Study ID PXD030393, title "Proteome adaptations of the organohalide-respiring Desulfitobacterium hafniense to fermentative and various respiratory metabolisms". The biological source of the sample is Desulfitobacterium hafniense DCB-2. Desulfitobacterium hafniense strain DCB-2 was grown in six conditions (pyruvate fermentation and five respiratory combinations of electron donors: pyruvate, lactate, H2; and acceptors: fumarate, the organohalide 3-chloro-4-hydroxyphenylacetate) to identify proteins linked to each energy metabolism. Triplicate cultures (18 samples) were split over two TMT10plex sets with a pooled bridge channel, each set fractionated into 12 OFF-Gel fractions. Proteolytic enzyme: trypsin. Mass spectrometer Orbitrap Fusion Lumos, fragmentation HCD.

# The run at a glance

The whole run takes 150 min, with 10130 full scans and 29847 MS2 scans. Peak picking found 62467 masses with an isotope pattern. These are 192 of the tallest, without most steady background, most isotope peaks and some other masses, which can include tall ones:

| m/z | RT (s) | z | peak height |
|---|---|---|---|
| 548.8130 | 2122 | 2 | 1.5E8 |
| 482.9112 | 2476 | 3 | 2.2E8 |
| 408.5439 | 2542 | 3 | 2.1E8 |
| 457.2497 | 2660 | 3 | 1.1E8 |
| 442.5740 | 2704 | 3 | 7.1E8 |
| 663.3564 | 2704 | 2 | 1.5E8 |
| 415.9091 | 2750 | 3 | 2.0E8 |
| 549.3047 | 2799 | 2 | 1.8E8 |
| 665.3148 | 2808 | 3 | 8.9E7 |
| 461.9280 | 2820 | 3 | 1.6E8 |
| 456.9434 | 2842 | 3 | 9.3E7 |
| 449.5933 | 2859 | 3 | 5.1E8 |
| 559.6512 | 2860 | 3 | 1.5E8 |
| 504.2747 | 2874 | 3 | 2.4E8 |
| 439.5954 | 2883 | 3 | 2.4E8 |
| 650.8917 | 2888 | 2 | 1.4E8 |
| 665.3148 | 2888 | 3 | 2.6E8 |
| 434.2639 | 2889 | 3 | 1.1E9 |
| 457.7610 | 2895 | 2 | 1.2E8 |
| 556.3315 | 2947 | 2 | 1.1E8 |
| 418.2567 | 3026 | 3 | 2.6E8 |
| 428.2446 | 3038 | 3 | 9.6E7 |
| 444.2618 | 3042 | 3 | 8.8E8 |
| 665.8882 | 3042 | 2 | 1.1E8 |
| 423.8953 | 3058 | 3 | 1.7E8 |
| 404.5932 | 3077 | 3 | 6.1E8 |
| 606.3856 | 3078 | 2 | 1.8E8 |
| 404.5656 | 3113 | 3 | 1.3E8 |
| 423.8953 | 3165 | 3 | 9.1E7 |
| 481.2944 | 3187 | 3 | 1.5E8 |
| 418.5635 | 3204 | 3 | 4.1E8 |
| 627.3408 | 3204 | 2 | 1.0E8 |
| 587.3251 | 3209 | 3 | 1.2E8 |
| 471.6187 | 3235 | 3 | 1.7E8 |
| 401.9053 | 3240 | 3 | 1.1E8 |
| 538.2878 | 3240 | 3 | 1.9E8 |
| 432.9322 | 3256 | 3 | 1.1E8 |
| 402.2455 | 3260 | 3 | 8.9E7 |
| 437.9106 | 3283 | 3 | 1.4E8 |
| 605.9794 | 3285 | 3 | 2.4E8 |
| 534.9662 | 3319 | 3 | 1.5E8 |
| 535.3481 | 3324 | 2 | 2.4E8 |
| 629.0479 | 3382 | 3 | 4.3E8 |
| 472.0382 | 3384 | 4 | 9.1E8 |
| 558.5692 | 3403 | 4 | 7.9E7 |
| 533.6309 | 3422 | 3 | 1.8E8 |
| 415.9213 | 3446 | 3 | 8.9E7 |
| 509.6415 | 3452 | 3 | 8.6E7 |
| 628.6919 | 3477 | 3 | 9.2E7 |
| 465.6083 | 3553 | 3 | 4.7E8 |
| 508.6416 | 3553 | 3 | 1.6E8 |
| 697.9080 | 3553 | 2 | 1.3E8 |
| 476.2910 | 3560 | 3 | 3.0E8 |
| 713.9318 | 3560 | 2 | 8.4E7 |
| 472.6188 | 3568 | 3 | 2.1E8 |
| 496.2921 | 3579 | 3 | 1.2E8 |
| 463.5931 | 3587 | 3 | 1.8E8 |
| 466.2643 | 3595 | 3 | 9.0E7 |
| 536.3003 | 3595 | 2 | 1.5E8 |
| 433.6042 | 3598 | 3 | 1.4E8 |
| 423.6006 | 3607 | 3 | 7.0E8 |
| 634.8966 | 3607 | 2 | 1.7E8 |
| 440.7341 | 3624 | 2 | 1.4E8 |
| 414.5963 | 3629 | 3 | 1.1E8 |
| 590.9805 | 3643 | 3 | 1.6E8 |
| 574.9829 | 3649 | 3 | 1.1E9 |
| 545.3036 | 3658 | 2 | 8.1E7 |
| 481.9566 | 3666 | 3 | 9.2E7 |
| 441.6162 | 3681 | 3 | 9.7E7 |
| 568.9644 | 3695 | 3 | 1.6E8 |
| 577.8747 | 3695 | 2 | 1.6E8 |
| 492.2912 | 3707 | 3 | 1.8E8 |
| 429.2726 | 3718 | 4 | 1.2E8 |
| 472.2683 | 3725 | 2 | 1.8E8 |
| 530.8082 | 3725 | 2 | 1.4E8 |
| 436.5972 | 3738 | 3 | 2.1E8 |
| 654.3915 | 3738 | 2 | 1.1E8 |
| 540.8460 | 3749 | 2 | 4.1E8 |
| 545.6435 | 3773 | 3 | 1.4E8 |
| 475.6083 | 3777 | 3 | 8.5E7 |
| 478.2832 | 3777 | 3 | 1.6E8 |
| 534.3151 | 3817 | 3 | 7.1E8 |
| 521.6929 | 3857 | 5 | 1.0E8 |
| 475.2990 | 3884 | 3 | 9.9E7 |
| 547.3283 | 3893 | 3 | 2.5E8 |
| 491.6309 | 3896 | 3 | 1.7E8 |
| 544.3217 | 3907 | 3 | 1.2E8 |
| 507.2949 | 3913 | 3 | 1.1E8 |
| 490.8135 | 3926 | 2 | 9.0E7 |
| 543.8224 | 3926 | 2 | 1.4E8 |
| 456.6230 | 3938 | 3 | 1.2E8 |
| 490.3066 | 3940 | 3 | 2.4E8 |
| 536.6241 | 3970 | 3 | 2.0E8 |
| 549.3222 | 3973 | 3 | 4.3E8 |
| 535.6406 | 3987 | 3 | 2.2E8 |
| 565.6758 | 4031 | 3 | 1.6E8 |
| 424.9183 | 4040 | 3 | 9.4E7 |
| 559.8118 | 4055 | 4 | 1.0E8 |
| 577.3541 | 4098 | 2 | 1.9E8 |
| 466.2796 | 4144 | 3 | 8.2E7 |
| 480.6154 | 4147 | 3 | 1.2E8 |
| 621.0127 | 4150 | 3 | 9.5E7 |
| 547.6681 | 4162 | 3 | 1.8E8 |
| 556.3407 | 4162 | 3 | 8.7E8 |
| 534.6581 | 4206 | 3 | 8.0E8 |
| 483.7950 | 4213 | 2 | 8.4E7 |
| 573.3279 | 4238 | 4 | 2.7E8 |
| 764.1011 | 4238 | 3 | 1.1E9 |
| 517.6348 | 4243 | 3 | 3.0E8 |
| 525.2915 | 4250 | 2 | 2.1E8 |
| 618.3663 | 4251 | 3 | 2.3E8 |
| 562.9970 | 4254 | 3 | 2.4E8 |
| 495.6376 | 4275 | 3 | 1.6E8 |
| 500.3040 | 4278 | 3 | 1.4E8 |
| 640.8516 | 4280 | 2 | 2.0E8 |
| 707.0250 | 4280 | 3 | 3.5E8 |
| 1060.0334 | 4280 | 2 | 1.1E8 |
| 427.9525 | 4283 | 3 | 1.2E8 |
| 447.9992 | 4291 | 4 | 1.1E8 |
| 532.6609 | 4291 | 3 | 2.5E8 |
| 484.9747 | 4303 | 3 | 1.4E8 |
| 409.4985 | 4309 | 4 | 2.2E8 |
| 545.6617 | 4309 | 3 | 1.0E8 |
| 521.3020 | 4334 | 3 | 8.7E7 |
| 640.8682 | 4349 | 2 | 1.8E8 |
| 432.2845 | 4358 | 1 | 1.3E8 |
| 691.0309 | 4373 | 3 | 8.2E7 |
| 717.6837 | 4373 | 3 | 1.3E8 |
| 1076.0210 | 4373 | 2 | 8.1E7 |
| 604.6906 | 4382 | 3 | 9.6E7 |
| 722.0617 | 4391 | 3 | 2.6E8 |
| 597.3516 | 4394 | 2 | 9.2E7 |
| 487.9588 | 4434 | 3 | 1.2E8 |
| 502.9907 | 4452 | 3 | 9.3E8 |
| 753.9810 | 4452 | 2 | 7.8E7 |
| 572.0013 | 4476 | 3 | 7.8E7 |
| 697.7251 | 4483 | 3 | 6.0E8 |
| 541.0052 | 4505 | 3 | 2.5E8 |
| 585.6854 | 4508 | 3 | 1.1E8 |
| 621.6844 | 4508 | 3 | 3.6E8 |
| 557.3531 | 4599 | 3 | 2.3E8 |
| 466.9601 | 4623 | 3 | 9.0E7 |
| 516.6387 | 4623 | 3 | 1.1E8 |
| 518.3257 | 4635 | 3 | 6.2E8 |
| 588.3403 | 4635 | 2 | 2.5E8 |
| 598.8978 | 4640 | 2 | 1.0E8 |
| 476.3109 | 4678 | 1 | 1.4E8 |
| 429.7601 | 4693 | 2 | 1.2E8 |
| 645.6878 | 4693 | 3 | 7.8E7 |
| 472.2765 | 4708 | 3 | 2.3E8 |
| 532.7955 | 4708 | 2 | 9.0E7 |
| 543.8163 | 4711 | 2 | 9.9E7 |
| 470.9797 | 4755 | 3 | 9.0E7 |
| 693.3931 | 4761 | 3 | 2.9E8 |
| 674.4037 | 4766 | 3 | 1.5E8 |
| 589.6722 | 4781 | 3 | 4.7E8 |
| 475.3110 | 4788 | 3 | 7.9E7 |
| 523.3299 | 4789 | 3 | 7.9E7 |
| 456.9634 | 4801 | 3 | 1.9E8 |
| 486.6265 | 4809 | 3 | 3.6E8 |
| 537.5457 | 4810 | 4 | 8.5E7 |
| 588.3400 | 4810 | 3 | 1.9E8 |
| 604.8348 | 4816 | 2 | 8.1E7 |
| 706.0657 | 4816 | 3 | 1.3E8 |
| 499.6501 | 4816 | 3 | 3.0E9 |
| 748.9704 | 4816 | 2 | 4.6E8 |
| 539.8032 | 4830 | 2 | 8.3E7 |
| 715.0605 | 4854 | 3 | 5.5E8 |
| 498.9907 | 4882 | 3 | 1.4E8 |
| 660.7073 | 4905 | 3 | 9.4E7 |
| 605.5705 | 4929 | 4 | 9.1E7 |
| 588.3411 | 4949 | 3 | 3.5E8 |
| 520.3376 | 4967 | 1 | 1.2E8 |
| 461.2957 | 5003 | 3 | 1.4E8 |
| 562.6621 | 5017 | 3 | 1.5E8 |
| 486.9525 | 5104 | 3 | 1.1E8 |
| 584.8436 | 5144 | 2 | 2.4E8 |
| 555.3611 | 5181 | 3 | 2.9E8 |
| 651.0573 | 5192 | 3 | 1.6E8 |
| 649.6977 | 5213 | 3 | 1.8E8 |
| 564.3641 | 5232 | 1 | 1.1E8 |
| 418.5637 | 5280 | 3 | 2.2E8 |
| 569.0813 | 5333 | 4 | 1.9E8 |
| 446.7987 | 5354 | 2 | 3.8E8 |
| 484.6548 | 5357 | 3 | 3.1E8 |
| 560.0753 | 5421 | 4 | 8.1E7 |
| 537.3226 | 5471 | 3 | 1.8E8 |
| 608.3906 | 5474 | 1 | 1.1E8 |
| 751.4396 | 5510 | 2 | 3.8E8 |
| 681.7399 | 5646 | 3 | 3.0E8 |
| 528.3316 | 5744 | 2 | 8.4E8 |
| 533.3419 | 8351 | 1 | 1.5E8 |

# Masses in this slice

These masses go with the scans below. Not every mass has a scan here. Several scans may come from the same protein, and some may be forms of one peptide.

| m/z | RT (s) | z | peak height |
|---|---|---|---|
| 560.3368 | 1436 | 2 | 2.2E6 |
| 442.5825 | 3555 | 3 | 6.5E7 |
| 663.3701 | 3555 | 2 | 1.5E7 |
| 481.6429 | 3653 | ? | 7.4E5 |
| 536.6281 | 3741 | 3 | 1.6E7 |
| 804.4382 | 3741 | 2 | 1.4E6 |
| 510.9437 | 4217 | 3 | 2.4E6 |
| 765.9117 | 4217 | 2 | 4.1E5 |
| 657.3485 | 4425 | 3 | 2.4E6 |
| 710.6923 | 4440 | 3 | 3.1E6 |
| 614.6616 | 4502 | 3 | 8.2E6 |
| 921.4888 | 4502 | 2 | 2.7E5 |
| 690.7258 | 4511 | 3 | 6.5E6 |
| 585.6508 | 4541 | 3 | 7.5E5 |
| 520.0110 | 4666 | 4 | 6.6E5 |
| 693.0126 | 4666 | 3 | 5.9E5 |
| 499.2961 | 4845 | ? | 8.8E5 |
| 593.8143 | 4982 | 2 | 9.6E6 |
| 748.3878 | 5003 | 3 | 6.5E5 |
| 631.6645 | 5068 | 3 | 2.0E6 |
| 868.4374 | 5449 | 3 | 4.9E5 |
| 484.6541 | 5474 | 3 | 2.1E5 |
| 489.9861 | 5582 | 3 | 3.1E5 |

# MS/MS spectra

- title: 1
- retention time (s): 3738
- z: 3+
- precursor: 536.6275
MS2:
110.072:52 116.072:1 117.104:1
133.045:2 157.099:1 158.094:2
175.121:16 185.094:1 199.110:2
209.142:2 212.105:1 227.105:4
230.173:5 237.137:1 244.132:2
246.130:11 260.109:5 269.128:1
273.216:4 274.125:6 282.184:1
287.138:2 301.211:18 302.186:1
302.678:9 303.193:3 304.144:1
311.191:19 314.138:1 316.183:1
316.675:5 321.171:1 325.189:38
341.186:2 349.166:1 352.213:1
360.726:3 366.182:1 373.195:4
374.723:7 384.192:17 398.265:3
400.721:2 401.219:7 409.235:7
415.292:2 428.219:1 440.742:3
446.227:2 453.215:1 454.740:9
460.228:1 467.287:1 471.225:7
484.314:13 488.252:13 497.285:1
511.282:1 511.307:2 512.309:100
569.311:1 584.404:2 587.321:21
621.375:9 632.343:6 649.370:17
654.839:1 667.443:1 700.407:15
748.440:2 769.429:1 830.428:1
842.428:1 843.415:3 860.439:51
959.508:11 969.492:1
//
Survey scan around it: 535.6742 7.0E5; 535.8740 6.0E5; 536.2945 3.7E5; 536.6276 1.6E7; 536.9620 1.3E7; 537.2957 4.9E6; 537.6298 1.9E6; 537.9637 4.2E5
Ion assignments: y1+ 175.12; y3+ 401.22; y4+ 488.25; y5+ 587.32; y6+ 700.41; y7+ 860.44; y8+ 959.51; b1+ 301.21; b2+ 398.27; b3+ 512.31; b4+ 649.37; b4++ 325.19; b5+ 748.44; b5++ 374.72; b6++ 454.74; b7++ 511.28; y1-NH3+ 158.09; y2-NH3+ 287.14; y3-NH3+ 384.19; y4-NH3+ 471.23; y5-H2O+ 569.31; y7-H2O+ 842.43; y7-NH3+ 843.42; b4-NH3+ 632.34; b4-H2O++ 316.18; b4-NH3++ 316.68; b6-NH3++ 446.23; a1+ 273.22; a3+ 484.31; a4+ 621.38; internal SP-CO 157.10; internal SP 185.09; internal PE-CO 199.11; internal HV-CO 209.14; internal PN 212.11; internal PE 227.11; internal HV 237.14; internal C(+57.02)I-CO 246.13; internal VC(+57.02) 260.11; internal C(+57.02)I 274.13; internal SPE 314.14; internal PNH 349.17; internal VC(+57.02)I 373.20; internal C(+57.02)IVS 460.23; imm(H) 110.07; imm(C(cam)) 133.05; cleaved tag 230.17
Matches:
#1 (+229.16)-APNHVC(+57.02)IVSPER, firm, 99%

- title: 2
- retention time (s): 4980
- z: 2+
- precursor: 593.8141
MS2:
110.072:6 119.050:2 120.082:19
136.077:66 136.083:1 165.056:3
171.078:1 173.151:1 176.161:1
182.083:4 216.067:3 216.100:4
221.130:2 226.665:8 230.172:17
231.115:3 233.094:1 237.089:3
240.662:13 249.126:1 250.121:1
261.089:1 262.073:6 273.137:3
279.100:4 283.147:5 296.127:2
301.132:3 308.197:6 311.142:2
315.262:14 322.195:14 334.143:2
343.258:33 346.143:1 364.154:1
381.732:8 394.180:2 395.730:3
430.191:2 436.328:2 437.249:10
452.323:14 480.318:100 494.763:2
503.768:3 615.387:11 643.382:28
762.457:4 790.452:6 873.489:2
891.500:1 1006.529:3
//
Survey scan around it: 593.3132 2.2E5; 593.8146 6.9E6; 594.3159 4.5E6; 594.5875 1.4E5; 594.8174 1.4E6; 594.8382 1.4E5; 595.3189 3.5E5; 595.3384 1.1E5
Ion assignments: y1+ 182.08; y2+ 296.13; b1+ 343.26; b2+ 480.32; b3+ 643.38; b4+ 790.45; b4++ 395.73; b5+ 891.50; y2-NH3+ 279.10; b5-H2O+ 873.49; b5-H2O++ 437.25; b6-NH3++ 494.76; a1+ 315.26; a2+ 452.32; a3+ 615.39; a4+ 762.46; internal TN 216.10; internal FT-CO 221.13; internal FT-H2O 231.12; internal FT 249.13; internal HY-CO 273.14; internal YF-CO 283.15; internal HY 301.13; internal YF 311.14; imm(H) 110.07; imm(F) 120.08; imm(Y) 136.08; cleaved tag 230.17
Matches:
#1 (+229.16)-IHYFTNY, firm, 98%

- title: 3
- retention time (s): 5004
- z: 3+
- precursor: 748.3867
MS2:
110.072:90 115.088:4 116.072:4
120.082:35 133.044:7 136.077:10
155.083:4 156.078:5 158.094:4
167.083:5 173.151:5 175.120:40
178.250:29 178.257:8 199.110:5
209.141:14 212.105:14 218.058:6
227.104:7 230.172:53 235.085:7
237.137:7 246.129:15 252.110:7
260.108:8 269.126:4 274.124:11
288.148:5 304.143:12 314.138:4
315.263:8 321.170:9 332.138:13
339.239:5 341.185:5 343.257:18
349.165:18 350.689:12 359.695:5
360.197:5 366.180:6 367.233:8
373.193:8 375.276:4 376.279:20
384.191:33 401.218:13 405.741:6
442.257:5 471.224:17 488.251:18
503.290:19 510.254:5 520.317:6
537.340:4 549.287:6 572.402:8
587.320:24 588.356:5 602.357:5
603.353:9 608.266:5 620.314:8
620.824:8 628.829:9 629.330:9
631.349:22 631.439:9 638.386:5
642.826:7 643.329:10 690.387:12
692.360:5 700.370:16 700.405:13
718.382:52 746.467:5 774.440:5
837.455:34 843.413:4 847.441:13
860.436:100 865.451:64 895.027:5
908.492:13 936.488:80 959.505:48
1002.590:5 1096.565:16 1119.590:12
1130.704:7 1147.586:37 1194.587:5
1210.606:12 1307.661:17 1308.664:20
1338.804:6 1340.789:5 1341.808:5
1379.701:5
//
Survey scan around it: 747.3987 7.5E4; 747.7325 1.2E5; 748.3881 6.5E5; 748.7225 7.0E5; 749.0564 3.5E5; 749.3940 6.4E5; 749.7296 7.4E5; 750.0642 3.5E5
Relative to scan 1, this peptide measures about 635.28 Da heavier. The peaks in common include scan 1's y1+, y3+, y4+, y5+, y6+, y7+ and y8+. Shifted by that mass, divided by the ion's charge: scan 1's b1+ to 936.49 (b6+ here), b3+ to 1147.59 (b8+ here), b4++ to 642.83 (b9++ here), b5++ to 692.36 (b10++ here).
Ion assignments: y1+ 175.12; y3+ 401.22; y4+ 488.25; y5+ 587.32; y6+ 700.41; y7+ 860.44; y8+ 959.51; y9+ 1096.57; y10+ 1210.61; y11+ 1307.66; b1+ 343.26; b2+ 503.29; b3+ 631.35; b4+ 718.38; b5+ 865.45; b6+ 936.49; b8+ 1147.59; b9++ 642.83; b10++ 692.36; y1-NH3+ 158.09; y3-NH3+ 384.19; y4-NH3+ 471.22; y7-NH3+ 843.41; b4-H2O+ 700.37; b5-H2O+ 847.44; a1+ 315.26; a3+ 603.35; a4+ 690.39; a5+ 837.46; a6+ 908.49; a8+ 1119.59; internal PE-CO 199.11; internal HV-CO 209.14; internal PN 212.11; internal PE 227.10; internal HV 237.14; internal C(+57.02)I-CO 246.13; internal NH 252.11; internal VC(+57.02) 260.11; internal C(+57.02)I 274.12; internal SPE 314.14; internal PNH 349.17; internal VC(+57.02)I 373.19; internal HVC(+57.02)I 510.25; internal PNHVC(+57.02) 608.27; imm(H) 110.07; imm(F) 120.08; imm(C(cam)) 133.04; cleaved tag 230.17; b9++ isotope 643.33; y11+ isotope 1308.66
Matches:
#1 (+229.16)-LC(+57.02)QSFAPNHVC(+57.02)IVSPER, firm, 99%

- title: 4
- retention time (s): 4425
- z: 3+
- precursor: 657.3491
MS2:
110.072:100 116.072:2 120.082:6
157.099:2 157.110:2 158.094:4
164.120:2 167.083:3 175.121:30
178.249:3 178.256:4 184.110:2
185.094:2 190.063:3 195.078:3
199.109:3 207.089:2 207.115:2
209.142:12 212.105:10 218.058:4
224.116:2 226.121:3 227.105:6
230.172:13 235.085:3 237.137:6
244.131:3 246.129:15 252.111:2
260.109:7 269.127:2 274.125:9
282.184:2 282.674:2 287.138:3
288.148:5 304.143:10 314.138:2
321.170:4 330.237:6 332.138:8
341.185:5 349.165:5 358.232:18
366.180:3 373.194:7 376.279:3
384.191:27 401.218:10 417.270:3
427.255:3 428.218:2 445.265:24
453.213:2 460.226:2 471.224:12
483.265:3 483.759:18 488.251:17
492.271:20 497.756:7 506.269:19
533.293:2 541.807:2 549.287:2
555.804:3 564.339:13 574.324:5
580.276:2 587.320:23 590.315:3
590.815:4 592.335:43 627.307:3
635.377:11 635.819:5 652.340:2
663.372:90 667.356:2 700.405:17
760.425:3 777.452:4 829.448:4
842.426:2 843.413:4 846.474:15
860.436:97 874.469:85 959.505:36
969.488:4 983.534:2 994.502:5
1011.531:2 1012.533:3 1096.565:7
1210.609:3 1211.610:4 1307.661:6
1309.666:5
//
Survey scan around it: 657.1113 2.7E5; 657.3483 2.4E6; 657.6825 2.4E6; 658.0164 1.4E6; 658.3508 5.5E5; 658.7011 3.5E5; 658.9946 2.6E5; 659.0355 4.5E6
Compared with scan 3, the neutral mass is about 273.11 Da lighter. Shared peaks include scan 3's y4+, y5+, y6+, y7+, y8+, y9+, y10+ and y11+. Shifted by that mass: scan 3's b3+ to 358.23 (b1+ here), b4+ to 445.27 (b2+ here), b5+ to 592.34 (b3+ here), b6+ to 663.37 (b4+ here), b8+ to 874.47 (b6+ here).
Ion assignments: y1+ 175.12; y3+ 401.22; y4+ 488.25; y5+ 587.32; y6+ 700.41; y7+ 860.44; y8+ 959.51; y9+ 1096.57; y10+ 1210.61; y11+ 1307.66; b1+ 358.23; b2+ 445.27; b3+ 592.34; b4+ 663.37; b5+ 760.43; b6+ 874.47; b7+ 1011.53; b7++ 506.27; b8++ 555.80; b9++ 635.82; y1-H2O+ 157.11; y1-NH3+ 158.09; y2-NH3+ 287.14; y3-NH3+ 384.19; y4-NH3+ 471.22; y7-H2O+ 842.43; y7-NH3+ 843.41; b2-H2O+ 427.26; b3-H2O+ 574.32; b7-NH3+ 994.50; b7-NH3++ 497.76; b9-NH3++ 627.31; a1+ 330.24; a2+ 417.27; a3+ 564.34; a4+ 635.38; a6+ 846.47; a7+ 983.53; internal SP-CO 157.10; internal SP-H2O 167.08; internal PN-CO 184.11; internal SP 185.09; internal PE-CO 199.11; internal HV-CO 209.14; internal PN 212.11; internal NH-CO 224.12; internal PE 227.11; internal HV 237.14; internal C(+57.02)I-CO 246.13; internal NH 252.11; internal VC(+57.02) 260.11; internal C(+57.02)I 274.13; internal SPE 314.14; internal PNH 349.17; internal VC(+57.02)I 373.19; internal C(+57.02)IVS 460.23; imm(H) 110.07; imm(F) 120.08; cleaved tag 230.17; b7+ isotope 1012.53
Matches:
#1 (+229.16)-QSFAPNHVC(+57.02)IVSPER, firm, 99%

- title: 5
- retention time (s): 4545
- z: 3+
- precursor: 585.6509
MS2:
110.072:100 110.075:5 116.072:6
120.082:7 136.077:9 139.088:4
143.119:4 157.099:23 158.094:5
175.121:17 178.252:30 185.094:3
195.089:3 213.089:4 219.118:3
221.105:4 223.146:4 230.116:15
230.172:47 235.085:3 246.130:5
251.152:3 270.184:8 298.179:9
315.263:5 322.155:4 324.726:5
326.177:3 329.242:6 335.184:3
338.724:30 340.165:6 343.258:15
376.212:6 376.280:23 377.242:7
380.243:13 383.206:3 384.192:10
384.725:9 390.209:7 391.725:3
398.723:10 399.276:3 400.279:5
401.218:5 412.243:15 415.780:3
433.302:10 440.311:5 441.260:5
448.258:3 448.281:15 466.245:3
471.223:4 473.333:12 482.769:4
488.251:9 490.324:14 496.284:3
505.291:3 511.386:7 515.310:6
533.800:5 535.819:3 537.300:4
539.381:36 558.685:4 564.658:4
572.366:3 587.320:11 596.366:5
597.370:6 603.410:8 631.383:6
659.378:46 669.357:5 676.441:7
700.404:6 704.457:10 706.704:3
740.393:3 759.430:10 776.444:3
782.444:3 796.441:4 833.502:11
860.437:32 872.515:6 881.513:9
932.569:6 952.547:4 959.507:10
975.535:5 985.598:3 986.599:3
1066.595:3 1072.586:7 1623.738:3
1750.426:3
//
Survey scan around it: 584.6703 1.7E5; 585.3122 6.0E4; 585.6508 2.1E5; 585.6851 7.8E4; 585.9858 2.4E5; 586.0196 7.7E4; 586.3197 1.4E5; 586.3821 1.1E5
Relative to scan 1, the neutral mass is about 147.07 Da heavier. Recurring here: that scan's y1+, y3+, y4+, y5+, y6+, y7+ and y8+. Moved by the same mass, divided by the ion's charge: scan 1's b1+ to 448.28 (b2+ here), b3+ to 659.38 (b4+ here), b4+ to 796.44 (b5+ here), b4++ to 398.72 (b5++ here), b5++ to 448.26 (b6++ here).
Ion assignments: y1+ 175.12; y3+ 401.22; y4+ 488.25; y5+ 587.32; y6+ 700.40; y7+ 860.44; y8+ 959.51; b1+ 377.24; b2+ 448.28; b4+ 659.38; b5+ 796.44; b5++ 398.72; b6++ 448.26; y1-NH3+ 158.09; y3-H2O+ 383.21; y3-NH3+ 384.19; y4-NH3+ 471.22; b5-NH3++ 390.21; b10-NH3++ 669.36; a4+ 631.38; imm(H) 110.07; imm(F) 120.08; cleaved tag 230.17
Matches:
#1 (+229.16)-FAPNHVC(+57.02)IVSPER, firm, 99%

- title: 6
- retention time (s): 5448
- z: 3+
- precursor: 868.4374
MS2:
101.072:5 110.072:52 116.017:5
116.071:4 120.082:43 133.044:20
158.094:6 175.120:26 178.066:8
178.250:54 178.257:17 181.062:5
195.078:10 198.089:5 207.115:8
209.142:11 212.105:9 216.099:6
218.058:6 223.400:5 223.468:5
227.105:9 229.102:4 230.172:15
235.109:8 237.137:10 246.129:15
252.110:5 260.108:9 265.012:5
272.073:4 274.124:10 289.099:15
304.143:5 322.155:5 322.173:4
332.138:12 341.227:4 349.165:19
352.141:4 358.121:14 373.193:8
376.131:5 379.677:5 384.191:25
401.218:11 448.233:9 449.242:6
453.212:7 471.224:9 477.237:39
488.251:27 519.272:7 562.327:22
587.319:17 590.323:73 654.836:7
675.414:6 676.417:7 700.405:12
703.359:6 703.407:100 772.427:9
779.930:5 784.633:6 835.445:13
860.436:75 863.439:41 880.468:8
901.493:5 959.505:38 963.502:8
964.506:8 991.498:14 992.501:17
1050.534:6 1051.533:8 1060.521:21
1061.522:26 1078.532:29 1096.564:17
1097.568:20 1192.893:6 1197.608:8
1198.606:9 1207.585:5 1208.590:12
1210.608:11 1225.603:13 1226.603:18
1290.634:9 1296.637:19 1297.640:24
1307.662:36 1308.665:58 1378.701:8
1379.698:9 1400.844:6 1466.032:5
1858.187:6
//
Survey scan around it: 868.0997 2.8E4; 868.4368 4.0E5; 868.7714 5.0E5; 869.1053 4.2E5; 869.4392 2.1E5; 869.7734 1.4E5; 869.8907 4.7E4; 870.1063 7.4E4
Compared with scan 3, the neutral mass is about 360.15 Da heavier. The peaks in common include scan 3's y4+, y5+, y6+, y7+, y8+, y9+, y10+ and y11+. Shifted by that mass: scan 3's b1+ to 703.41 (b4+ here), b2+ to 863.44 (b5+ here), b3+ to 991.50 (b6+ here), b4+ to 1078.53 (b7+ here), b5+ to 1225.60 (b8+ here).
Ion assignments: y1+ 175.12; y3+ 401.22; y4+ 488.25; y5+ 587.32; y6+ 700.41; y7+ 860.44; y8+ 959.51; y9+ 1096.56; y10+ 1210.61; y11+ 1307.66; y12+ 1378.70; b2+ 477.24; b3+ 590.32; b4+ 703.41; b5+ 863.44; b6+ 991.50; b7+ 1078.53; b8+ 1225.60; b9+ 1296.64; y1-NH3+ 158.09; y3-NH3+ 384.19; y4-NH3+ 471.22; y11-NH3+ 1290.63; b7-H2O+ 1060.52; b8-H2O+ 1207.59; a2+ 449.24; a3+ 562.33; a4+ 675.41; a5+ 835.45; a6+ 963.50; a7+ 1050.53; a8+ 1197.61; internal QS-H2O 198.09; internal SF-CO 207.12; internal HV-CO 209.14; internal PN 212.11; internal QS 216.10; internal PE 227.11; internal SF 235.11; internal HV 237.14; internal C(+57.02)L-CO 246.13; internal NH 252.11; internal VC(+57.02) 260.11; internal C(+57.02)L 274.12; internal C(+57.02)Q 289.10; internal PNH 349.17; internal C(+57.02)QS-H2O 358.12; internal VC(+57.02)I 373.19; internal C(+57.02)QS 376.13; internal PNHV 448.23; imm(Q) 101.07; imm(H) 110.07; imm(F) 120.08; imm(C(cam)) 133.04; cleaved tag 230.17; a6+ isotope 964.51; b6+ isotope 992.50; b7-H2O+ isotope 1061.52; y9+ isotope 1097.57; a8+ isotope 1198.61; b8+ isotope 1226.60; b9+ isotope 1297.64; y11+ isotope 1308.67; y12+ isotope 1379.70
Matches:
#1 (+229.16)-SC(+57.02)LLC(+57.02)QSFAPNHVC(+57.02)IVSPER, firm, 99%

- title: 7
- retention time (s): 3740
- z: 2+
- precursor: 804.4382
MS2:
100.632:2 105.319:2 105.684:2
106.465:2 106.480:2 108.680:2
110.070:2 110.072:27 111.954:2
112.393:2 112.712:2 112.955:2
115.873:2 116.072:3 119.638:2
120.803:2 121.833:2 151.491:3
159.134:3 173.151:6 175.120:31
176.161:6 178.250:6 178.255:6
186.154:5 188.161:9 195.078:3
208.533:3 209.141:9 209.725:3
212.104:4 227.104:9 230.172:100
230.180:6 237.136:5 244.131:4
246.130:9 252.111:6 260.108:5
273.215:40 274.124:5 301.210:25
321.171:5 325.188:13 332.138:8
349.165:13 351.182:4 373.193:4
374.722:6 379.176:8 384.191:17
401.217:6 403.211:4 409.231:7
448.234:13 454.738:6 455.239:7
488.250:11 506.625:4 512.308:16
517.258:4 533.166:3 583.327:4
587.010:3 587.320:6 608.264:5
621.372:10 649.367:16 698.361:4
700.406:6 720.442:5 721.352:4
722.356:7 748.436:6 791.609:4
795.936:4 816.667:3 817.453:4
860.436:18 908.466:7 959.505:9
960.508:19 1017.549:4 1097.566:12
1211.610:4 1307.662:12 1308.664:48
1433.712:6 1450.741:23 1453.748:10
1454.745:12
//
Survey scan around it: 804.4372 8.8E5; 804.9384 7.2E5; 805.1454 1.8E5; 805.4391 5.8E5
Same neutral mass as scan 1, in a different charge state and at about the same time. Recurring here: that scan's b6++, y1+, y3+, y4+, y5+, y6+, y7+ and y8+.
Ion assignments: y1+ 175.12; y3+ 401.22; y4+ 488.25; y5+ 587.32; y6+ 700.41; y7+ 860.44; y8+ 959.51; y11+ 1307.66; b1+ 301.21; b3+ 512.31; b4+ 649.37; b5+ 748.44; b6+ 908.47; b6++ 454.74; y3-NH3+ 384.19; a1+ 273.22; a4+ 621.37; a5+ 720.44; internal PNH 349.17; internal NHV 351.18; internal VC(+57.02)I 373.19; internal PNHV 448.23; internal PNHVC(+57.02) 608.26; internal PNHVC(+57.02)I 721.35; imm(H) 110.07; cleaved tag 230.17
Matches:
#1 (+229.16)-APNHVC(+57.02)IVSPER, firm, 99%

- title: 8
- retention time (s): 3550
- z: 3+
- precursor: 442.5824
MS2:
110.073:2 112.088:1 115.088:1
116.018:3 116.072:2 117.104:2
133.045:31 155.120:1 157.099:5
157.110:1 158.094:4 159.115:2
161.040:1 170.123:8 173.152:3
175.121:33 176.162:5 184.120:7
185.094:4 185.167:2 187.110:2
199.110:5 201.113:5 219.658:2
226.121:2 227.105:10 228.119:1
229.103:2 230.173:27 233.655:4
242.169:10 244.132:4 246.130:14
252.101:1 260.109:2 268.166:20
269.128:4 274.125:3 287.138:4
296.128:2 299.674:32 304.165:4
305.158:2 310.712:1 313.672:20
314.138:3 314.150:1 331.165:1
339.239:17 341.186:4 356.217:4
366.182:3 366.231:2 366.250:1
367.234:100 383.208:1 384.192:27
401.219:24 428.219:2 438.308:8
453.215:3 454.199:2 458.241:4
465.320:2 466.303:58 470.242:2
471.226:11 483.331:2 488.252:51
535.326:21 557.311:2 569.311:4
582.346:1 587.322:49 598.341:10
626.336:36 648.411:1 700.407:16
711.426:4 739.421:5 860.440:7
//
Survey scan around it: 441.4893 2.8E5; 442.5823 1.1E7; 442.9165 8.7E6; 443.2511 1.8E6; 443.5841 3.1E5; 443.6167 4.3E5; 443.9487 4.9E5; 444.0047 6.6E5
Against scan 1, this peptide measures about 282.14 Da lighter. Recurring here: that scan's y1+, y3+, y4+, y5+, y6+ and y7+. Shifted by that mass, divided by the ion's charge: scan 1's b4+ to 367.23 (b1+ here), b4++ to 184.12 (b1++ here), b5+ to 466.30 (b2+ here), b5++ to 233.66 (b2++ here), b6++ to 313.67 (b3++ here).
Ion assignments: y1+ 175.12; y2+ 304.17; y3+ 401.22; y3++ 201.11; y4+ 488.25; y5+ 587.32; y6+ 700.41; y7+ 860.44; b1+ 367.23; b1++ 184.12; b2+ 466.30; b2++ 233.66; b3+ 626.34; b3++ 313.67; b4+ 739.42; y1-H2O+ 157.11; y1-NH3+ 158.09; y2-NH3+ 287.14; y3-H2O+ 383.21; y3-NH3+ 384.19; y4-H2O+ 470.24; y4-NH3+ 471.23; y5-H2O+ 569.31; a1+ 339.24; a2+ 438.31; a3+ 598.34; a4+ 711.43; internal SP-CO 157.10; internal VS-CO 159.12; internal SP 185.09; internal VS 187.11; internal PE-CO 199.11; internal PE 227.11; internal C(+57.02)I-CO 246.13; internal VC(+57.02) 260.11; internal C(+57.02)I 274.13; internal SPE-H2O 296.13; internal SPE 314.14; imm(H) 110.07; imm(R-NH3) 112.09; imm(C(cam)) 133.05; cleaved tag 230.17
Matches:
#1 (+229.16)-HVC(+57.02)IVSPER, firm, 99%

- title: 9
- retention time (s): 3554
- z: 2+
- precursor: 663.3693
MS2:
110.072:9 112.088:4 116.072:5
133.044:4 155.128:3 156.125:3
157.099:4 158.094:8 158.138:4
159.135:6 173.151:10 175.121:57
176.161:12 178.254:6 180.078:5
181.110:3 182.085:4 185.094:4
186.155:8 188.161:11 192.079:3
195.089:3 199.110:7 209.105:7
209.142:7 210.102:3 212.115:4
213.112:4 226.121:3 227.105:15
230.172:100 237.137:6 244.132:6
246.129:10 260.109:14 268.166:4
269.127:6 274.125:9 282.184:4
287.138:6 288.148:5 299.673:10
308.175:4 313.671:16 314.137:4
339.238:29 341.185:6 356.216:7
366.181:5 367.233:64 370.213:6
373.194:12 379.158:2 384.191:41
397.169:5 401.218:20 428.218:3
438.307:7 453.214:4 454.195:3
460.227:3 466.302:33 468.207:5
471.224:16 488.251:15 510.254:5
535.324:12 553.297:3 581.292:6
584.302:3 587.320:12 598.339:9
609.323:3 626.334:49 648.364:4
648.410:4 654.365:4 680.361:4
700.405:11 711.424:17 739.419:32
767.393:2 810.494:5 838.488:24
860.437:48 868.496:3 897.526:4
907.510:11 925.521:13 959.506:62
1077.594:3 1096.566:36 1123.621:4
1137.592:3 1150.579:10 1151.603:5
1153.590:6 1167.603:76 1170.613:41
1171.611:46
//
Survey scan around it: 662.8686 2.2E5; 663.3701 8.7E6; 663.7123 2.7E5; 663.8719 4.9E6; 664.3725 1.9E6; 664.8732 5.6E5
The same neutral mass as scan 8, at another charge and at about the same time. The peaks in common include that scan's b3+, b4+, y1+, y3+, y4+, y5+, y6+ and y7+.
Ion assignments: y1+ 175.12; y3+ 401.22; y4+ 488.25; y5+ 587.32; y6+ 700.41; y7+ 860.44; y8+ 959.51; b1+ 367.23; b2+ 466.30; b3+ 626.33; b4+ 739.42; b4++ 370.21; b5+ 838.49; b6+ 925.52; y1-NH3+ 158.09; y2-NH3+ 287.14; y3-NH3+ 384.19; y4-NH3+ 471.22; b6-H2O+ 907.51; a1+ 339.24; a2+ 438.31; a3+ 598.34; a4+ 711.42; a5+ 810.49; a6+ 897.53; precursor-H2O++ 654.37; internal SP-CO 157.10; internal SP 185.09; internal PE-CO 199.11; internal PE 227.11; internal C(+57.02)I-CO 246.13; internal VC(+57.02) 260.11; internal C(+57.02)I 274.13; internal SPE 314.14; internal VC(+57.02)I 373.19; internal C(+57.02)IVS 460.23; imm(H) 110.07; imm(R-NH3) 112.09; imm(C(cam)) 133.04; cleaved tag 230.17
Matches:
#1 (+229.16)-HVC(+57.02)IVSPER, firm, 99%

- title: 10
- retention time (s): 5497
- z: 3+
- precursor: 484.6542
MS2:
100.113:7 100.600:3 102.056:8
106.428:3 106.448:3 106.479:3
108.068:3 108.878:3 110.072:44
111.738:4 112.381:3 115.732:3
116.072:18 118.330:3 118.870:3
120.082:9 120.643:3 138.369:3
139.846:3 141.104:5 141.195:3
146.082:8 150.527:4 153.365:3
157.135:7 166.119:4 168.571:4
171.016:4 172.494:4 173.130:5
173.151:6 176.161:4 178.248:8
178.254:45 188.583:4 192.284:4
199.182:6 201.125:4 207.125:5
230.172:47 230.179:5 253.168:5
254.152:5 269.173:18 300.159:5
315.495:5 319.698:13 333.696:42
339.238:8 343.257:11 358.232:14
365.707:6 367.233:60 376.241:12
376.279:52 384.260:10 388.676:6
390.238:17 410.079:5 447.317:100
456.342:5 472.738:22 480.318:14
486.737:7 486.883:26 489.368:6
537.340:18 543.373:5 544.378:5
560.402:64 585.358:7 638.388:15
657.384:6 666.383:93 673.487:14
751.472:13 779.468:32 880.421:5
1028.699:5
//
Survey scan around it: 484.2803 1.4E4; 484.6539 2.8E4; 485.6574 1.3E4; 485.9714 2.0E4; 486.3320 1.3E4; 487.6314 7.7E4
Ion assignments: y1+ 376.28; y2+ 447.32; y3+ 560.40; y4+ 673.49; b1+ 367.23; b2+ 480.32; b3+ 537.34; b3++ 269.17; b4+ 666.38; b4++ 333.70; b5+ 779.47; b5++ 390.24; y3-NH3+ 543.37; a1+ 339.24; a4+ 638.39; a5+ 751.47; internal IGE 300.16; imm(E) 102.06; imm(H) 110.07; cleaved tag 230.17
Matches:
#1 (+229.16)-HIGELLLAK(+229.16), firm, 99%

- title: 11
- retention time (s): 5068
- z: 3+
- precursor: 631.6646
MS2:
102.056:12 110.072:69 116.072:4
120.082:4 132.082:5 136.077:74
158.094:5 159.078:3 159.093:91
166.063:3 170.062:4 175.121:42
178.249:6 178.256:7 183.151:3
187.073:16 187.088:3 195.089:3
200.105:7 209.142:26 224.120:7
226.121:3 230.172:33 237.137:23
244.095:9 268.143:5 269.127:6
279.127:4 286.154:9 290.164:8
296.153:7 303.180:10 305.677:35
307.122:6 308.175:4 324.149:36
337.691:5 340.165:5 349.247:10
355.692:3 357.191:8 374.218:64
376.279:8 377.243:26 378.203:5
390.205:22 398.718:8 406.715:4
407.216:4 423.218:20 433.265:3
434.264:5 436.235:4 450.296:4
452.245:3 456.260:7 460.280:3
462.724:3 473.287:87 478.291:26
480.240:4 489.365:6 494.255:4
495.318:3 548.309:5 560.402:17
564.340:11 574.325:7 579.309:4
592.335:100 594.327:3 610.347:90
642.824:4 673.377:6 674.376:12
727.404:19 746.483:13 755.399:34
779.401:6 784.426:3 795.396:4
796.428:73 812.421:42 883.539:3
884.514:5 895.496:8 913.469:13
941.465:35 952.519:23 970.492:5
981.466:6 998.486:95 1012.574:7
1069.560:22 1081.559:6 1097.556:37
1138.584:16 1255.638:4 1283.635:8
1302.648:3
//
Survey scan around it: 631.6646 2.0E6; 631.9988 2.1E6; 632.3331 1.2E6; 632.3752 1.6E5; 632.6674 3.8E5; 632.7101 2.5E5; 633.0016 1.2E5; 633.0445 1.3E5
Ion assignments: y1+ 175.12; y2+ 303.18; y3+ 374.22; y4+ 473.29; y5+ 610.35; y5++ 305.68; y6+ 796.43; y6++ 398.72; y7+ 895.50; y8+ 952.52; y9+ 1081.56; y10+ 1138.58; b1+ 377.24; b2+ 478.29; b3+ 592.34; b4+ 755.40; b5+ 812.42; b6+ 941.47; b7+ 998.49; b8+ 1097.56; b9+ 1283.64; y1-NH3+ 158.09; y2-NH3+ 286.15; y3-NH3+ 357.19; y4-NH3+ 456.26; y6-NH3+ 779.40; y6-NH3++ 390.21; b2-H2O+ 460.28; b3-H2O+ 574.33; b5-NH3+ 795.40; b7-NH3+ 981.47; a1+ 349.25; a2+ 450.30; a3+ 564.34; a4+ 727.40; a5+ 784.43; a6+ 913.47; a7+ 970.49; a8+ 1069.56; a9+ 1255.64; internal GE-CO 159.08; internal GE 187.07; internal AQ 200.11; internal HV-CO 209.14; internal HV 237.14; internal GEG 244.10; internal WH-CO 296.15; internal HVA 308.18; internal WH 324.15; internal VWH 423.22; internal HVAQ 436.24; internal GVWH 480.24; internal WHVA 494.26; imm(E) 102.06; imm(H) 110.07; imm(F) 120.08; imm(Y) 136.08; imm(W) 159.09; cleaved tag 230.17
Matches:
#1 (+229.16)-FTNYGEGVWHVAQR, firm, 99%

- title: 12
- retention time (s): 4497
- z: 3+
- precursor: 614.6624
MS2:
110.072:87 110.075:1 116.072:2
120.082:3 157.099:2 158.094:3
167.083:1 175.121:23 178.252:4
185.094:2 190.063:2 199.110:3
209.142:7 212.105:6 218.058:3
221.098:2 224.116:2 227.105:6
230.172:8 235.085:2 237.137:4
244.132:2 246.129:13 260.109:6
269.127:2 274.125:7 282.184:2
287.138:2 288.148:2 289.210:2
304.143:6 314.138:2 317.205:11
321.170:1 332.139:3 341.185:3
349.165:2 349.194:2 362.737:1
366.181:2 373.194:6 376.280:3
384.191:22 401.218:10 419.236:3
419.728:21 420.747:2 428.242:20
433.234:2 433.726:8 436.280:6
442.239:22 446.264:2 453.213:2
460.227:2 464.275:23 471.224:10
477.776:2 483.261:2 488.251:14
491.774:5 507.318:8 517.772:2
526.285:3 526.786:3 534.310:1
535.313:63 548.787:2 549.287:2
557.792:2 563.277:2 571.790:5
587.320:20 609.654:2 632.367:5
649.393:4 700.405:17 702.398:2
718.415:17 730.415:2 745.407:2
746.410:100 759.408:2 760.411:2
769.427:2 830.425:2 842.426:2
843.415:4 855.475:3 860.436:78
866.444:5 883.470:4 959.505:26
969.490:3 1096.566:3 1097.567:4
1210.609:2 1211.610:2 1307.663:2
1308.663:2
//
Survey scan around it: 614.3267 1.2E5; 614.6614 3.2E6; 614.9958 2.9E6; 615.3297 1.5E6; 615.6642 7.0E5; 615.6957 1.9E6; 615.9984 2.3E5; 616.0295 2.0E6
Relative to scan 5, this peptide measures about 87.03 Da heavier. Recurring here: that scan's y1+, y3+, y4+, y5+, y6+, y7+ and y8+. Shifted by that mass, divided by the ion's charge: that scan's b1+ to 464.28 (b2+ here), b2+ to 535.31 (b3+ here), b4+ to 746.41 (b5+ here), b5+ to 883.47 (b6+ here), b5++ to 442.24 (b6++ here).
Ion assignments: y1+ 175.12; y3+ 401.22; y4+ 488.25; y5+ 587.32; y6+ 700.41; y7+ 860.44; y8+ 959.51; y9+ 1096.57; y9++ 548.79; y10+ 1210.61; y11+ 1307.66; b1+ 317.21; b2+ 464.28; b3+ 535.31; b4+ 632.37; b5+ 746.41; b6+ 883.47; b6++ 442.24; b7++ 491.77; b8++ 571.79; y1-NH3+ 158.09; y2-NH3+ 287.14; y3-NH3+ 384.19; y4-NH3+ 471.22; y7-H2O+ 842.43; y7-NH3+ 843.42; b2-H2O+ 446.26; b6-NH3+ 866.44; b6-H2O++ 433.23; b6-NH3++ 433.73; b7-NH3++ 483.26; b8-NH3++ 563.28; a1+ 289.21; a2+ 436.28; a3+ 507.32; a5+ 718.42; a6+ 855.48; internal SP-CO 157.10; internal SP-H2O 167.08; internal SP 185.09; internal PE-CO 199.11; internal HV-CO 209.14; internal PN 212.11; internal PE 227.11; internal HV 237.14; internal C(+57.02)I-CO 246.13; internal VC(+57.02) 260.11; internal C(+57.02)I 274.13; internal SPE 314.14; internal PNH 349.17; internal VC(+57.02)I 373.19; internal C(+57.02)IVS 460.23; imm(H) 110.07; imm(F) 120.08; cleaved tag 230.17; y9++ isotope 549.29; y9+ isotope 1097.57; y10+ isotope 1211.61; y11+ isotope 1308.66
Matches:
#1 (+229.16)-SFAPNHVC(+57.02)IVSPER, firm, 99%

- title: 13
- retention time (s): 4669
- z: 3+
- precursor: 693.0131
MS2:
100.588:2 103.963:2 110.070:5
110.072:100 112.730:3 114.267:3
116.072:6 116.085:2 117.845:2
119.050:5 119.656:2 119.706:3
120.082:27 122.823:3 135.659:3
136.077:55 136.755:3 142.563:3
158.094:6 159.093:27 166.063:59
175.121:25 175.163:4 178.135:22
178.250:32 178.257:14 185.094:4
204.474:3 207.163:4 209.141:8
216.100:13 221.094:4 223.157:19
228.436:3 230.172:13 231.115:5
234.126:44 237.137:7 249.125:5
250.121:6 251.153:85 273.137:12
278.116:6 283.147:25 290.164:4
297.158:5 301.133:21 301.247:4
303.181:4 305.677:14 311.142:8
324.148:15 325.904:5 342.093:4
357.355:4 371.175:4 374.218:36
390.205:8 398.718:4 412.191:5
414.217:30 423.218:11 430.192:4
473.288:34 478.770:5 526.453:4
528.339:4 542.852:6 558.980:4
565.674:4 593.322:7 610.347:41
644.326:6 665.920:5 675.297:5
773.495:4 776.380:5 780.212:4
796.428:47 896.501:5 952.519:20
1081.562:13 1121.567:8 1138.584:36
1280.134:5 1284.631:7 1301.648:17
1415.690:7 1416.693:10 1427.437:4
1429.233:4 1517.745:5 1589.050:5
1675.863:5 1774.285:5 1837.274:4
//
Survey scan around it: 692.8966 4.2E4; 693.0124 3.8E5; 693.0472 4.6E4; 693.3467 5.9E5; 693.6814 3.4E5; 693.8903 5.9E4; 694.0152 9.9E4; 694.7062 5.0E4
Against scan 11, the neutral mass is about 184.05 Da heavier. Shared peaks include that scan's y4+, y5+, y5++, y6+, y6++, y8+, y9+ and y10+. Shifted by that mass: that scan's b3+ to 776.38 (b6+ here).
Ion assignments: y1+ 175.12; y2+ 303.18; y3+ 374.22; y4+ 473.29; y5+ 610.35; y5++ 305.68; y6+ 796.43; y6++ 398.72; y8+ 952.52; y9+ 1081.56; y10+ 1138.58; y11+ 1301.65; y12+ 1415.69; b2+ 251.15; b3+ 414.22; b6+ 776.38; y1-NH3+ 158.09; y5-NH3+ 593.32; y6-NH3++ 390.21; y10-NH3+ 1121.57; y11-NH3+ 1284.63; b5-H2O+ 644.33; a2+ 223.16; internal HV-CO 209.14; internal TN 216.10; internal YG 221.09; internal FT-H2O 231.12; internal HV 237.14; internal FT 249.13; internal NY-CO 250.12; internal HY-CO 273.14; internal NY 278.12; internal YF-CO 283.15; internal HY 301.13; internal YF 311.14; internal WH 324.15; internal YFT 412.19; internal VWH 423.22; imm(H) 110.07; imm(F) 120.08; imm(Y) 136.08; imm(W) 159.09; y12+ isotope 1416.69
Matches:
#1 IHYFTNYGEGVWHVAQR, firm, 99%

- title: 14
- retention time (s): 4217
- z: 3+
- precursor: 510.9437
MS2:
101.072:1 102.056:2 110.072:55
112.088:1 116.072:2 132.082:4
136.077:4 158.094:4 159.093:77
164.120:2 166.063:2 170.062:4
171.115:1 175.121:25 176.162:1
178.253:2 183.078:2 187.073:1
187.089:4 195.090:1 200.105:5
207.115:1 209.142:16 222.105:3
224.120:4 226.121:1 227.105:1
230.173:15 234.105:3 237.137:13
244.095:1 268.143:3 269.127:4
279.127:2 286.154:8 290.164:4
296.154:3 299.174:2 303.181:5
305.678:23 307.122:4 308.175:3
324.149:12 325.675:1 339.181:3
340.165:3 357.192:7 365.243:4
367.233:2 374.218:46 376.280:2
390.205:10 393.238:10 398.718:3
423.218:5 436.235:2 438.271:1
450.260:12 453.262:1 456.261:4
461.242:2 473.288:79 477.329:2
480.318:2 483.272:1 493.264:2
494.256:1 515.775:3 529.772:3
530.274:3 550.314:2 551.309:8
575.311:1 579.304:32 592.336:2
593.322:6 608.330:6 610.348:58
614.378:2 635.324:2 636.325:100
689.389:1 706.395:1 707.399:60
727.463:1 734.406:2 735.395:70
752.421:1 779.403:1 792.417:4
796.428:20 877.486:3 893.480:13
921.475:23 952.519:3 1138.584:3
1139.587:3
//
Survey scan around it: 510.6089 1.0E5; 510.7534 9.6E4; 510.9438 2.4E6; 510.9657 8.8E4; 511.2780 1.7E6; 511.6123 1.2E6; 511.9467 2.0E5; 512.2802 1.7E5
Against scan 11, this peptide measures about 362.16 Da lighter. Recurring here: that scan's y3+, y4+, y5+, y5++, y6+, y6++, y8+ and y10+. Shifted by that mass: scan 11's b4+ to 393.24 (b1+ here), b5+ to 450.26 (b2+ here), b6+ to 579.30 (b3+ here), b7+ to 636.33 (b4+ here), b8+ to 735.40 (b5+ here).
Ion assignments: y1+ 175.12; y2+ 303.18; y3+ 374.22; y4+ 473.29; y5+ 610.35; y5++ 305.68; y6+ 796.43; y6++ 398.72; y8+ 952.52; y10+ 1138.58; b1+ 393.24; b2+ 450.26; b3+ 579.30; b4+ 636.33; b5+ 735.40; b6+ 921.48; b7++ 529.77; y1-NH3+ 158.09; y2-NH3+ 286.15; y3-NH3+ 357.19; y4-NH3+ 456.26; y5-NH3+ 593.32; y6-NH3+ 779.40; y6-NH3++ 390.21; b8-H2O+ 1139.59; a1+ 365.24; a3+ 551.31; a4+ 608.33; a5+ 707.40; a6+ 893.48; internal VA 171.12; internal GE 187.07; internal AQ 200.11; internal HV-CO 209.14; internal HV 237.14; internal GEG 244.10; internal WH-CO 296.15; internal VAQ 299.17; internal HVA 308.18; internal WH 324.15; internal VWH 423.22; internal HVAQ 436.24; internal WHVA 494.26; imm(Q) 101.07; imm(E) 102.06; imm(H) 110.07; imm(R-NH3) 112.09; imm(Y) 136.08; imm(W) 159.09; cleaved tag 230.17; b7++ isotope 530.27
Matches:
#1 (+229.16)-YGEGVWHVAQR, firm, 99%

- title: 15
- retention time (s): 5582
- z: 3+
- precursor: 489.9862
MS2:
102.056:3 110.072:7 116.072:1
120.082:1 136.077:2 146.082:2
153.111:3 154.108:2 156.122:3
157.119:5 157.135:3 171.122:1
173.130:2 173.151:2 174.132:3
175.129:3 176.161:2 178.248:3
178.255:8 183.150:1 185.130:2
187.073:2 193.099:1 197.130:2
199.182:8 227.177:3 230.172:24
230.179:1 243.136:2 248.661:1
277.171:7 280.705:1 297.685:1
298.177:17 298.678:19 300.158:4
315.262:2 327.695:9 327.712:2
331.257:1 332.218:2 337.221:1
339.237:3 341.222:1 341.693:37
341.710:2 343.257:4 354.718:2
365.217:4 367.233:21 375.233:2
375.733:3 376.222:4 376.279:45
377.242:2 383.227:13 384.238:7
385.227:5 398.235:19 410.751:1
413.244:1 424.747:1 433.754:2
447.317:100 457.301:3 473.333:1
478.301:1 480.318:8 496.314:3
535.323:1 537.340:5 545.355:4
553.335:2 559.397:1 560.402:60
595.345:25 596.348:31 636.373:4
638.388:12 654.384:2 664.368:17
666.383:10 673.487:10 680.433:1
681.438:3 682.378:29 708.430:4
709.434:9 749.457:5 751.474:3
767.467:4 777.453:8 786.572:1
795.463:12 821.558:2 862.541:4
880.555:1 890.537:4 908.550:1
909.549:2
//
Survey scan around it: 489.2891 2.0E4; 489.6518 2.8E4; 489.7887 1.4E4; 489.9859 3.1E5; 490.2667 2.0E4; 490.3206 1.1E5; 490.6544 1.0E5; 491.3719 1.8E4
Relative to scan 10, the neutral mass is about 16.00 Da heavier. Shared peaks include scan 10's y1+, y2+, y3+ and y4+. Shifted by that mass, divided by the ion's charge: that scan's b1+ to 383.23, b2+ to 496.31, b3+ to 553.34, b3++ to 277.17, b4+ to 682.38.
Ion assignments: y1+ 376.28; y2+ 447.32; y3+ 560.40; y3++ 280.71; y4+ 673.49; y5+ 786.57; b1+ 383.23; b2+ 496.31; b2++ 248.66; b3+ 553.34; b3++ 277.17; b4+ 682.38; b4++ 341.69; b5+ 795.46; b5++ 398.24; b6+ 908.55; b2-H2O+ 478.30; b3-H2O+ 535.32; b4-H2O+ 664.37; b5-H2O+ 777.45; b6-H2O+ 890.54; a4+ 654.38; a5+ 767.47; a6+ 880.56; internal LA-CO 157.14; internal LA 185.13; internal GE 187.07; internal LL-CO 199.18; internal LL 227.18; internal EL 243.14; internal IGE 300.16; internal IGEL 413.24; imm(E) 102.06; imm(H) 110.07; cleaved tag 230.17
Matches:
#1 (+229.16)-H(+15.99)IGELLLAK(+229.16), fair, 75%
#2 something else, speculative, 25%

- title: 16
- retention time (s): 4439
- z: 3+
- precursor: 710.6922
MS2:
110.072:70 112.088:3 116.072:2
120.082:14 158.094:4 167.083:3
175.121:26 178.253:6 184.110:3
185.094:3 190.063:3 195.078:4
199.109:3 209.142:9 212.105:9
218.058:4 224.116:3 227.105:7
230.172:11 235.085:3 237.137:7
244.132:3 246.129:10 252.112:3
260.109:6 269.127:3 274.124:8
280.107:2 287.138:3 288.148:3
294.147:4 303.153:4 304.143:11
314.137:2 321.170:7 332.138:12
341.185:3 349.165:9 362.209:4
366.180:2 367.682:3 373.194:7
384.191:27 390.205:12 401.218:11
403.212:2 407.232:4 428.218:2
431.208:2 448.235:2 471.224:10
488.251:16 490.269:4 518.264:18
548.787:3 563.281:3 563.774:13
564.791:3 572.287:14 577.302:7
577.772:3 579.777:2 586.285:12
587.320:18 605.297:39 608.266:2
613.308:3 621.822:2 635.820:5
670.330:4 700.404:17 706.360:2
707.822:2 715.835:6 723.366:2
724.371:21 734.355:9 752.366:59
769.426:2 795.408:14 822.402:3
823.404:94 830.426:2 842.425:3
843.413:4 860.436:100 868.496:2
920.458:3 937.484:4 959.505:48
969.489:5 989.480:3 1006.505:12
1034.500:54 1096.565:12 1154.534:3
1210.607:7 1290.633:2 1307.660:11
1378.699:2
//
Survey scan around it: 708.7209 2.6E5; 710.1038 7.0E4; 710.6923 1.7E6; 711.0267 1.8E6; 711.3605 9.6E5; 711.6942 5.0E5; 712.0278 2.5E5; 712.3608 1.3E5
Relative to scan 3, the neutral mass is about 113.08 Da lighter. Recurring here: scan 3's y4+, y5+, y6+, y7+, y8+, y9+, y10+ and y11+. Moved by the same mass: that scan's b2+ to 390.21 (b1+ here), b3+ to 518.26 (b2+ here), b4+ to 605.30 (b3+ here), b5+ to 752.37 (b4+ here), b6+ to 823.40 (b5+ here).
Ion assignments: y1+ 175.12; y3+ 401.22; y4+ 488.25; y5+ 587.32; y6+ 700.40; y7+ 860.44; y8+ 959.51; y9+ 1096.57; y9++ 548.79; y10+ 1210.61; y11+ 1307.66; y12+ 1378.70; b1+ 390.21; b2+ 518.26; b3+ 605.30; b4+ 752.37; b5+ 823.40; b6+ 920.46; b7+ 1034.50; b8++ 586.29; b9++ 635.82; b10++ 715.84; y1-NH3+ 158.09; y2-NH3+ 287.14; y3-NH3+ 384.19; y4-NH3+ 471.22; y7-H2O+ 842.43; y7-NH3+ 843.41; y11-NH3+ 1290.63; b4-H2O+ 734.36; b8-NH3+ 1154.53; b8-NH3++ 577.77; a1+ 362.21; a2+ 490.27; a3+ 577.30; a4+ 724.37; a5+ 795.41; a7+ 1006.51; internal SP-H2O 167.08; internal PN-CO 184.11; internal SP 185.09; internal PE-CO 199.11; internal HV-CO 209.14; internal PN 212.11; internal NH-CO 224.12; internal PE 227.11; internal HV 237.14; internal C(+57.02)I-CO 246.13; internal NH 252.11; internal VC(+57.02) 260.11; internal C(+57.02)I 274.12; internal SPE 314.14; internal PNH 349.17; internal VC(+57.02)I 373.19; internal PNHV 448.24; internal PNHVC(+57.02) 608.27; imm(H) 110.07; imm(R-NH3) 112.09; imm(F) 120.08; cleaved tag 230.17
Matches:
#1 (+229.16)-C(+57.02)QSFAPNHVC(+57.02)IVSPER, firm, 99%

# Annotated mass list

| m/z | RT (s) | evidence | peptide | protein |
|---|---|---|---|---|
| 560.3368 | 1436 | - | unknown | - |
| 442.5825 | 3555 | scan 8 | (+229.16)-HVC(+57.02)IVSPER | CO-methylating acetyl-CoA synthase (B8FXA2) |
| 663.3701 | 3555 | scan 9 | (+229.16)-HVC(+57.02)IVSPER | CO-methylating acetyl-CoA synthase (B8FXA2) |
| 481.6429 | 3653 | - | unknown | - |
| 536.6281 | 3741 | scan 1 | (+229.16)-APNHVC(+57.02)IVSPER | CO-methylating acetyl-CoA synthase (B8FXA2) |
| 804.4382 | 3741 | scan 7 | (+229.16)-APNHVC(+57.02)IVSPER | CO-methylating acetyl-CoA synthase (B8FXA2) |
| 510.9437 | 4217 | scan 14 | (+229.16)-YGEGVWHVAQR | CO-methylating acetyl-CoA synthase (B8FXA2) |
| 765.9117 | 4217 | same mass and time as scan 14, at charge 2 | (+229.16)-YGEGVWHVAQR | CO-methylating acetyl-CoA synthase (B8FXA2) |
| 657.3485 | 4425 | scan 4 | (+229.16)-QSFAPNHVC(+57.02)IVSPER | CO-methylating acetyl-CoA synthase (B8FXA2) |
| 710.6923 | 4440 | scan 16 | (+229.16)-C(+57.02)QSFAPNHVC(+57.02)IVSPER | CO-methylating acetyl-CoA synthase (B8FXA2) |
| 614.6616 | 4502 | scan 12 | (+229.16)-SFAPNHVC(+57.02)IVSPER | CO-methylating acetyl-CoA synthase (B8FXA2) |
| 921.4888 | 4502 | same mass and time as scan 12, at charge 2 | (+229.16)-SFAPNHVC(+57.02)IVSPER | CO-methylating acetyl-CoA synthase (B8FXA2) |
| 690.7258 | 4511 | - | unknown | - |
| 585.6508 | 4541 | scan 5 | (+229.16)-FAPNHVC(+57.02)IVSPER | CO-methylating acetyl-CoA synthase (B8FXA2) |
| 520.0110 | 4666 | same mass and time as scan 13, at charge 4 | IHYFTNYGEGVWHVAQR | CO-methylating acetyl-CoA synthase (B8FXA2) |
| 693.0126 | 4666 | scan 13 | IHYFTNYGEGVWHVAQR | CO-methylating acetyl-CoA synthase (B8FXA2) |
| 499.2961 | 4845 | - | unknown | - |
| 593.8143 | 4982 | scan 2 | (+229.16)-IHYFTNY | CO-methylating acetyl-CoA synthase (B8FXA2) |
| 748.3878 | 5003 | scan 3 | (+229.16)-LC(+57.02)QSFAPNHVC(+57.02)IVSPER | CO-methylating acetyl-CoA synthase (B8FXA2) |
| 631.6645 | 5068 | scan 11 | (+229.16)-FTNYGEGVWHVAQR | CO-methylating acetyl-CoA synthase (B8FXA2) |
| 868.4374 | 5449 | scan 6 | (+229.16)-SC(+57.02)LLC(+57.02)QSFAPNHVC(+57.02)IVSPER | CO-methylating acetyl-CoA synthase (B8FXA2) |
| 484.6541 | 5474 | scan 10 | (+229.16)-HIGELLLAK(+229.16) | CO-methylating acetyl-CoA synthase (B8FXA2) |
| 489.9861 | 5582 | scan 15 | (+229.16)-H(+15.99)IGELLLAK(+229.16) (uncertain) | CO-methylating acetyl-CoA synthase (B8FXA2), if the peptide is right |

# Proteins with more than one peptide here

- Scans 1, 2, 3, 4, 5, 6, 7, 8, 9, 10, 11, 12, 13, 14 and 16: 13 peptides of CO-methylating acetyl-CoA synthase (Dhaf_2797, B8FXA2). These scans cover residues 404-420, 440-448 and 502-521 of its 726 residues. Scan 15 may belong here too.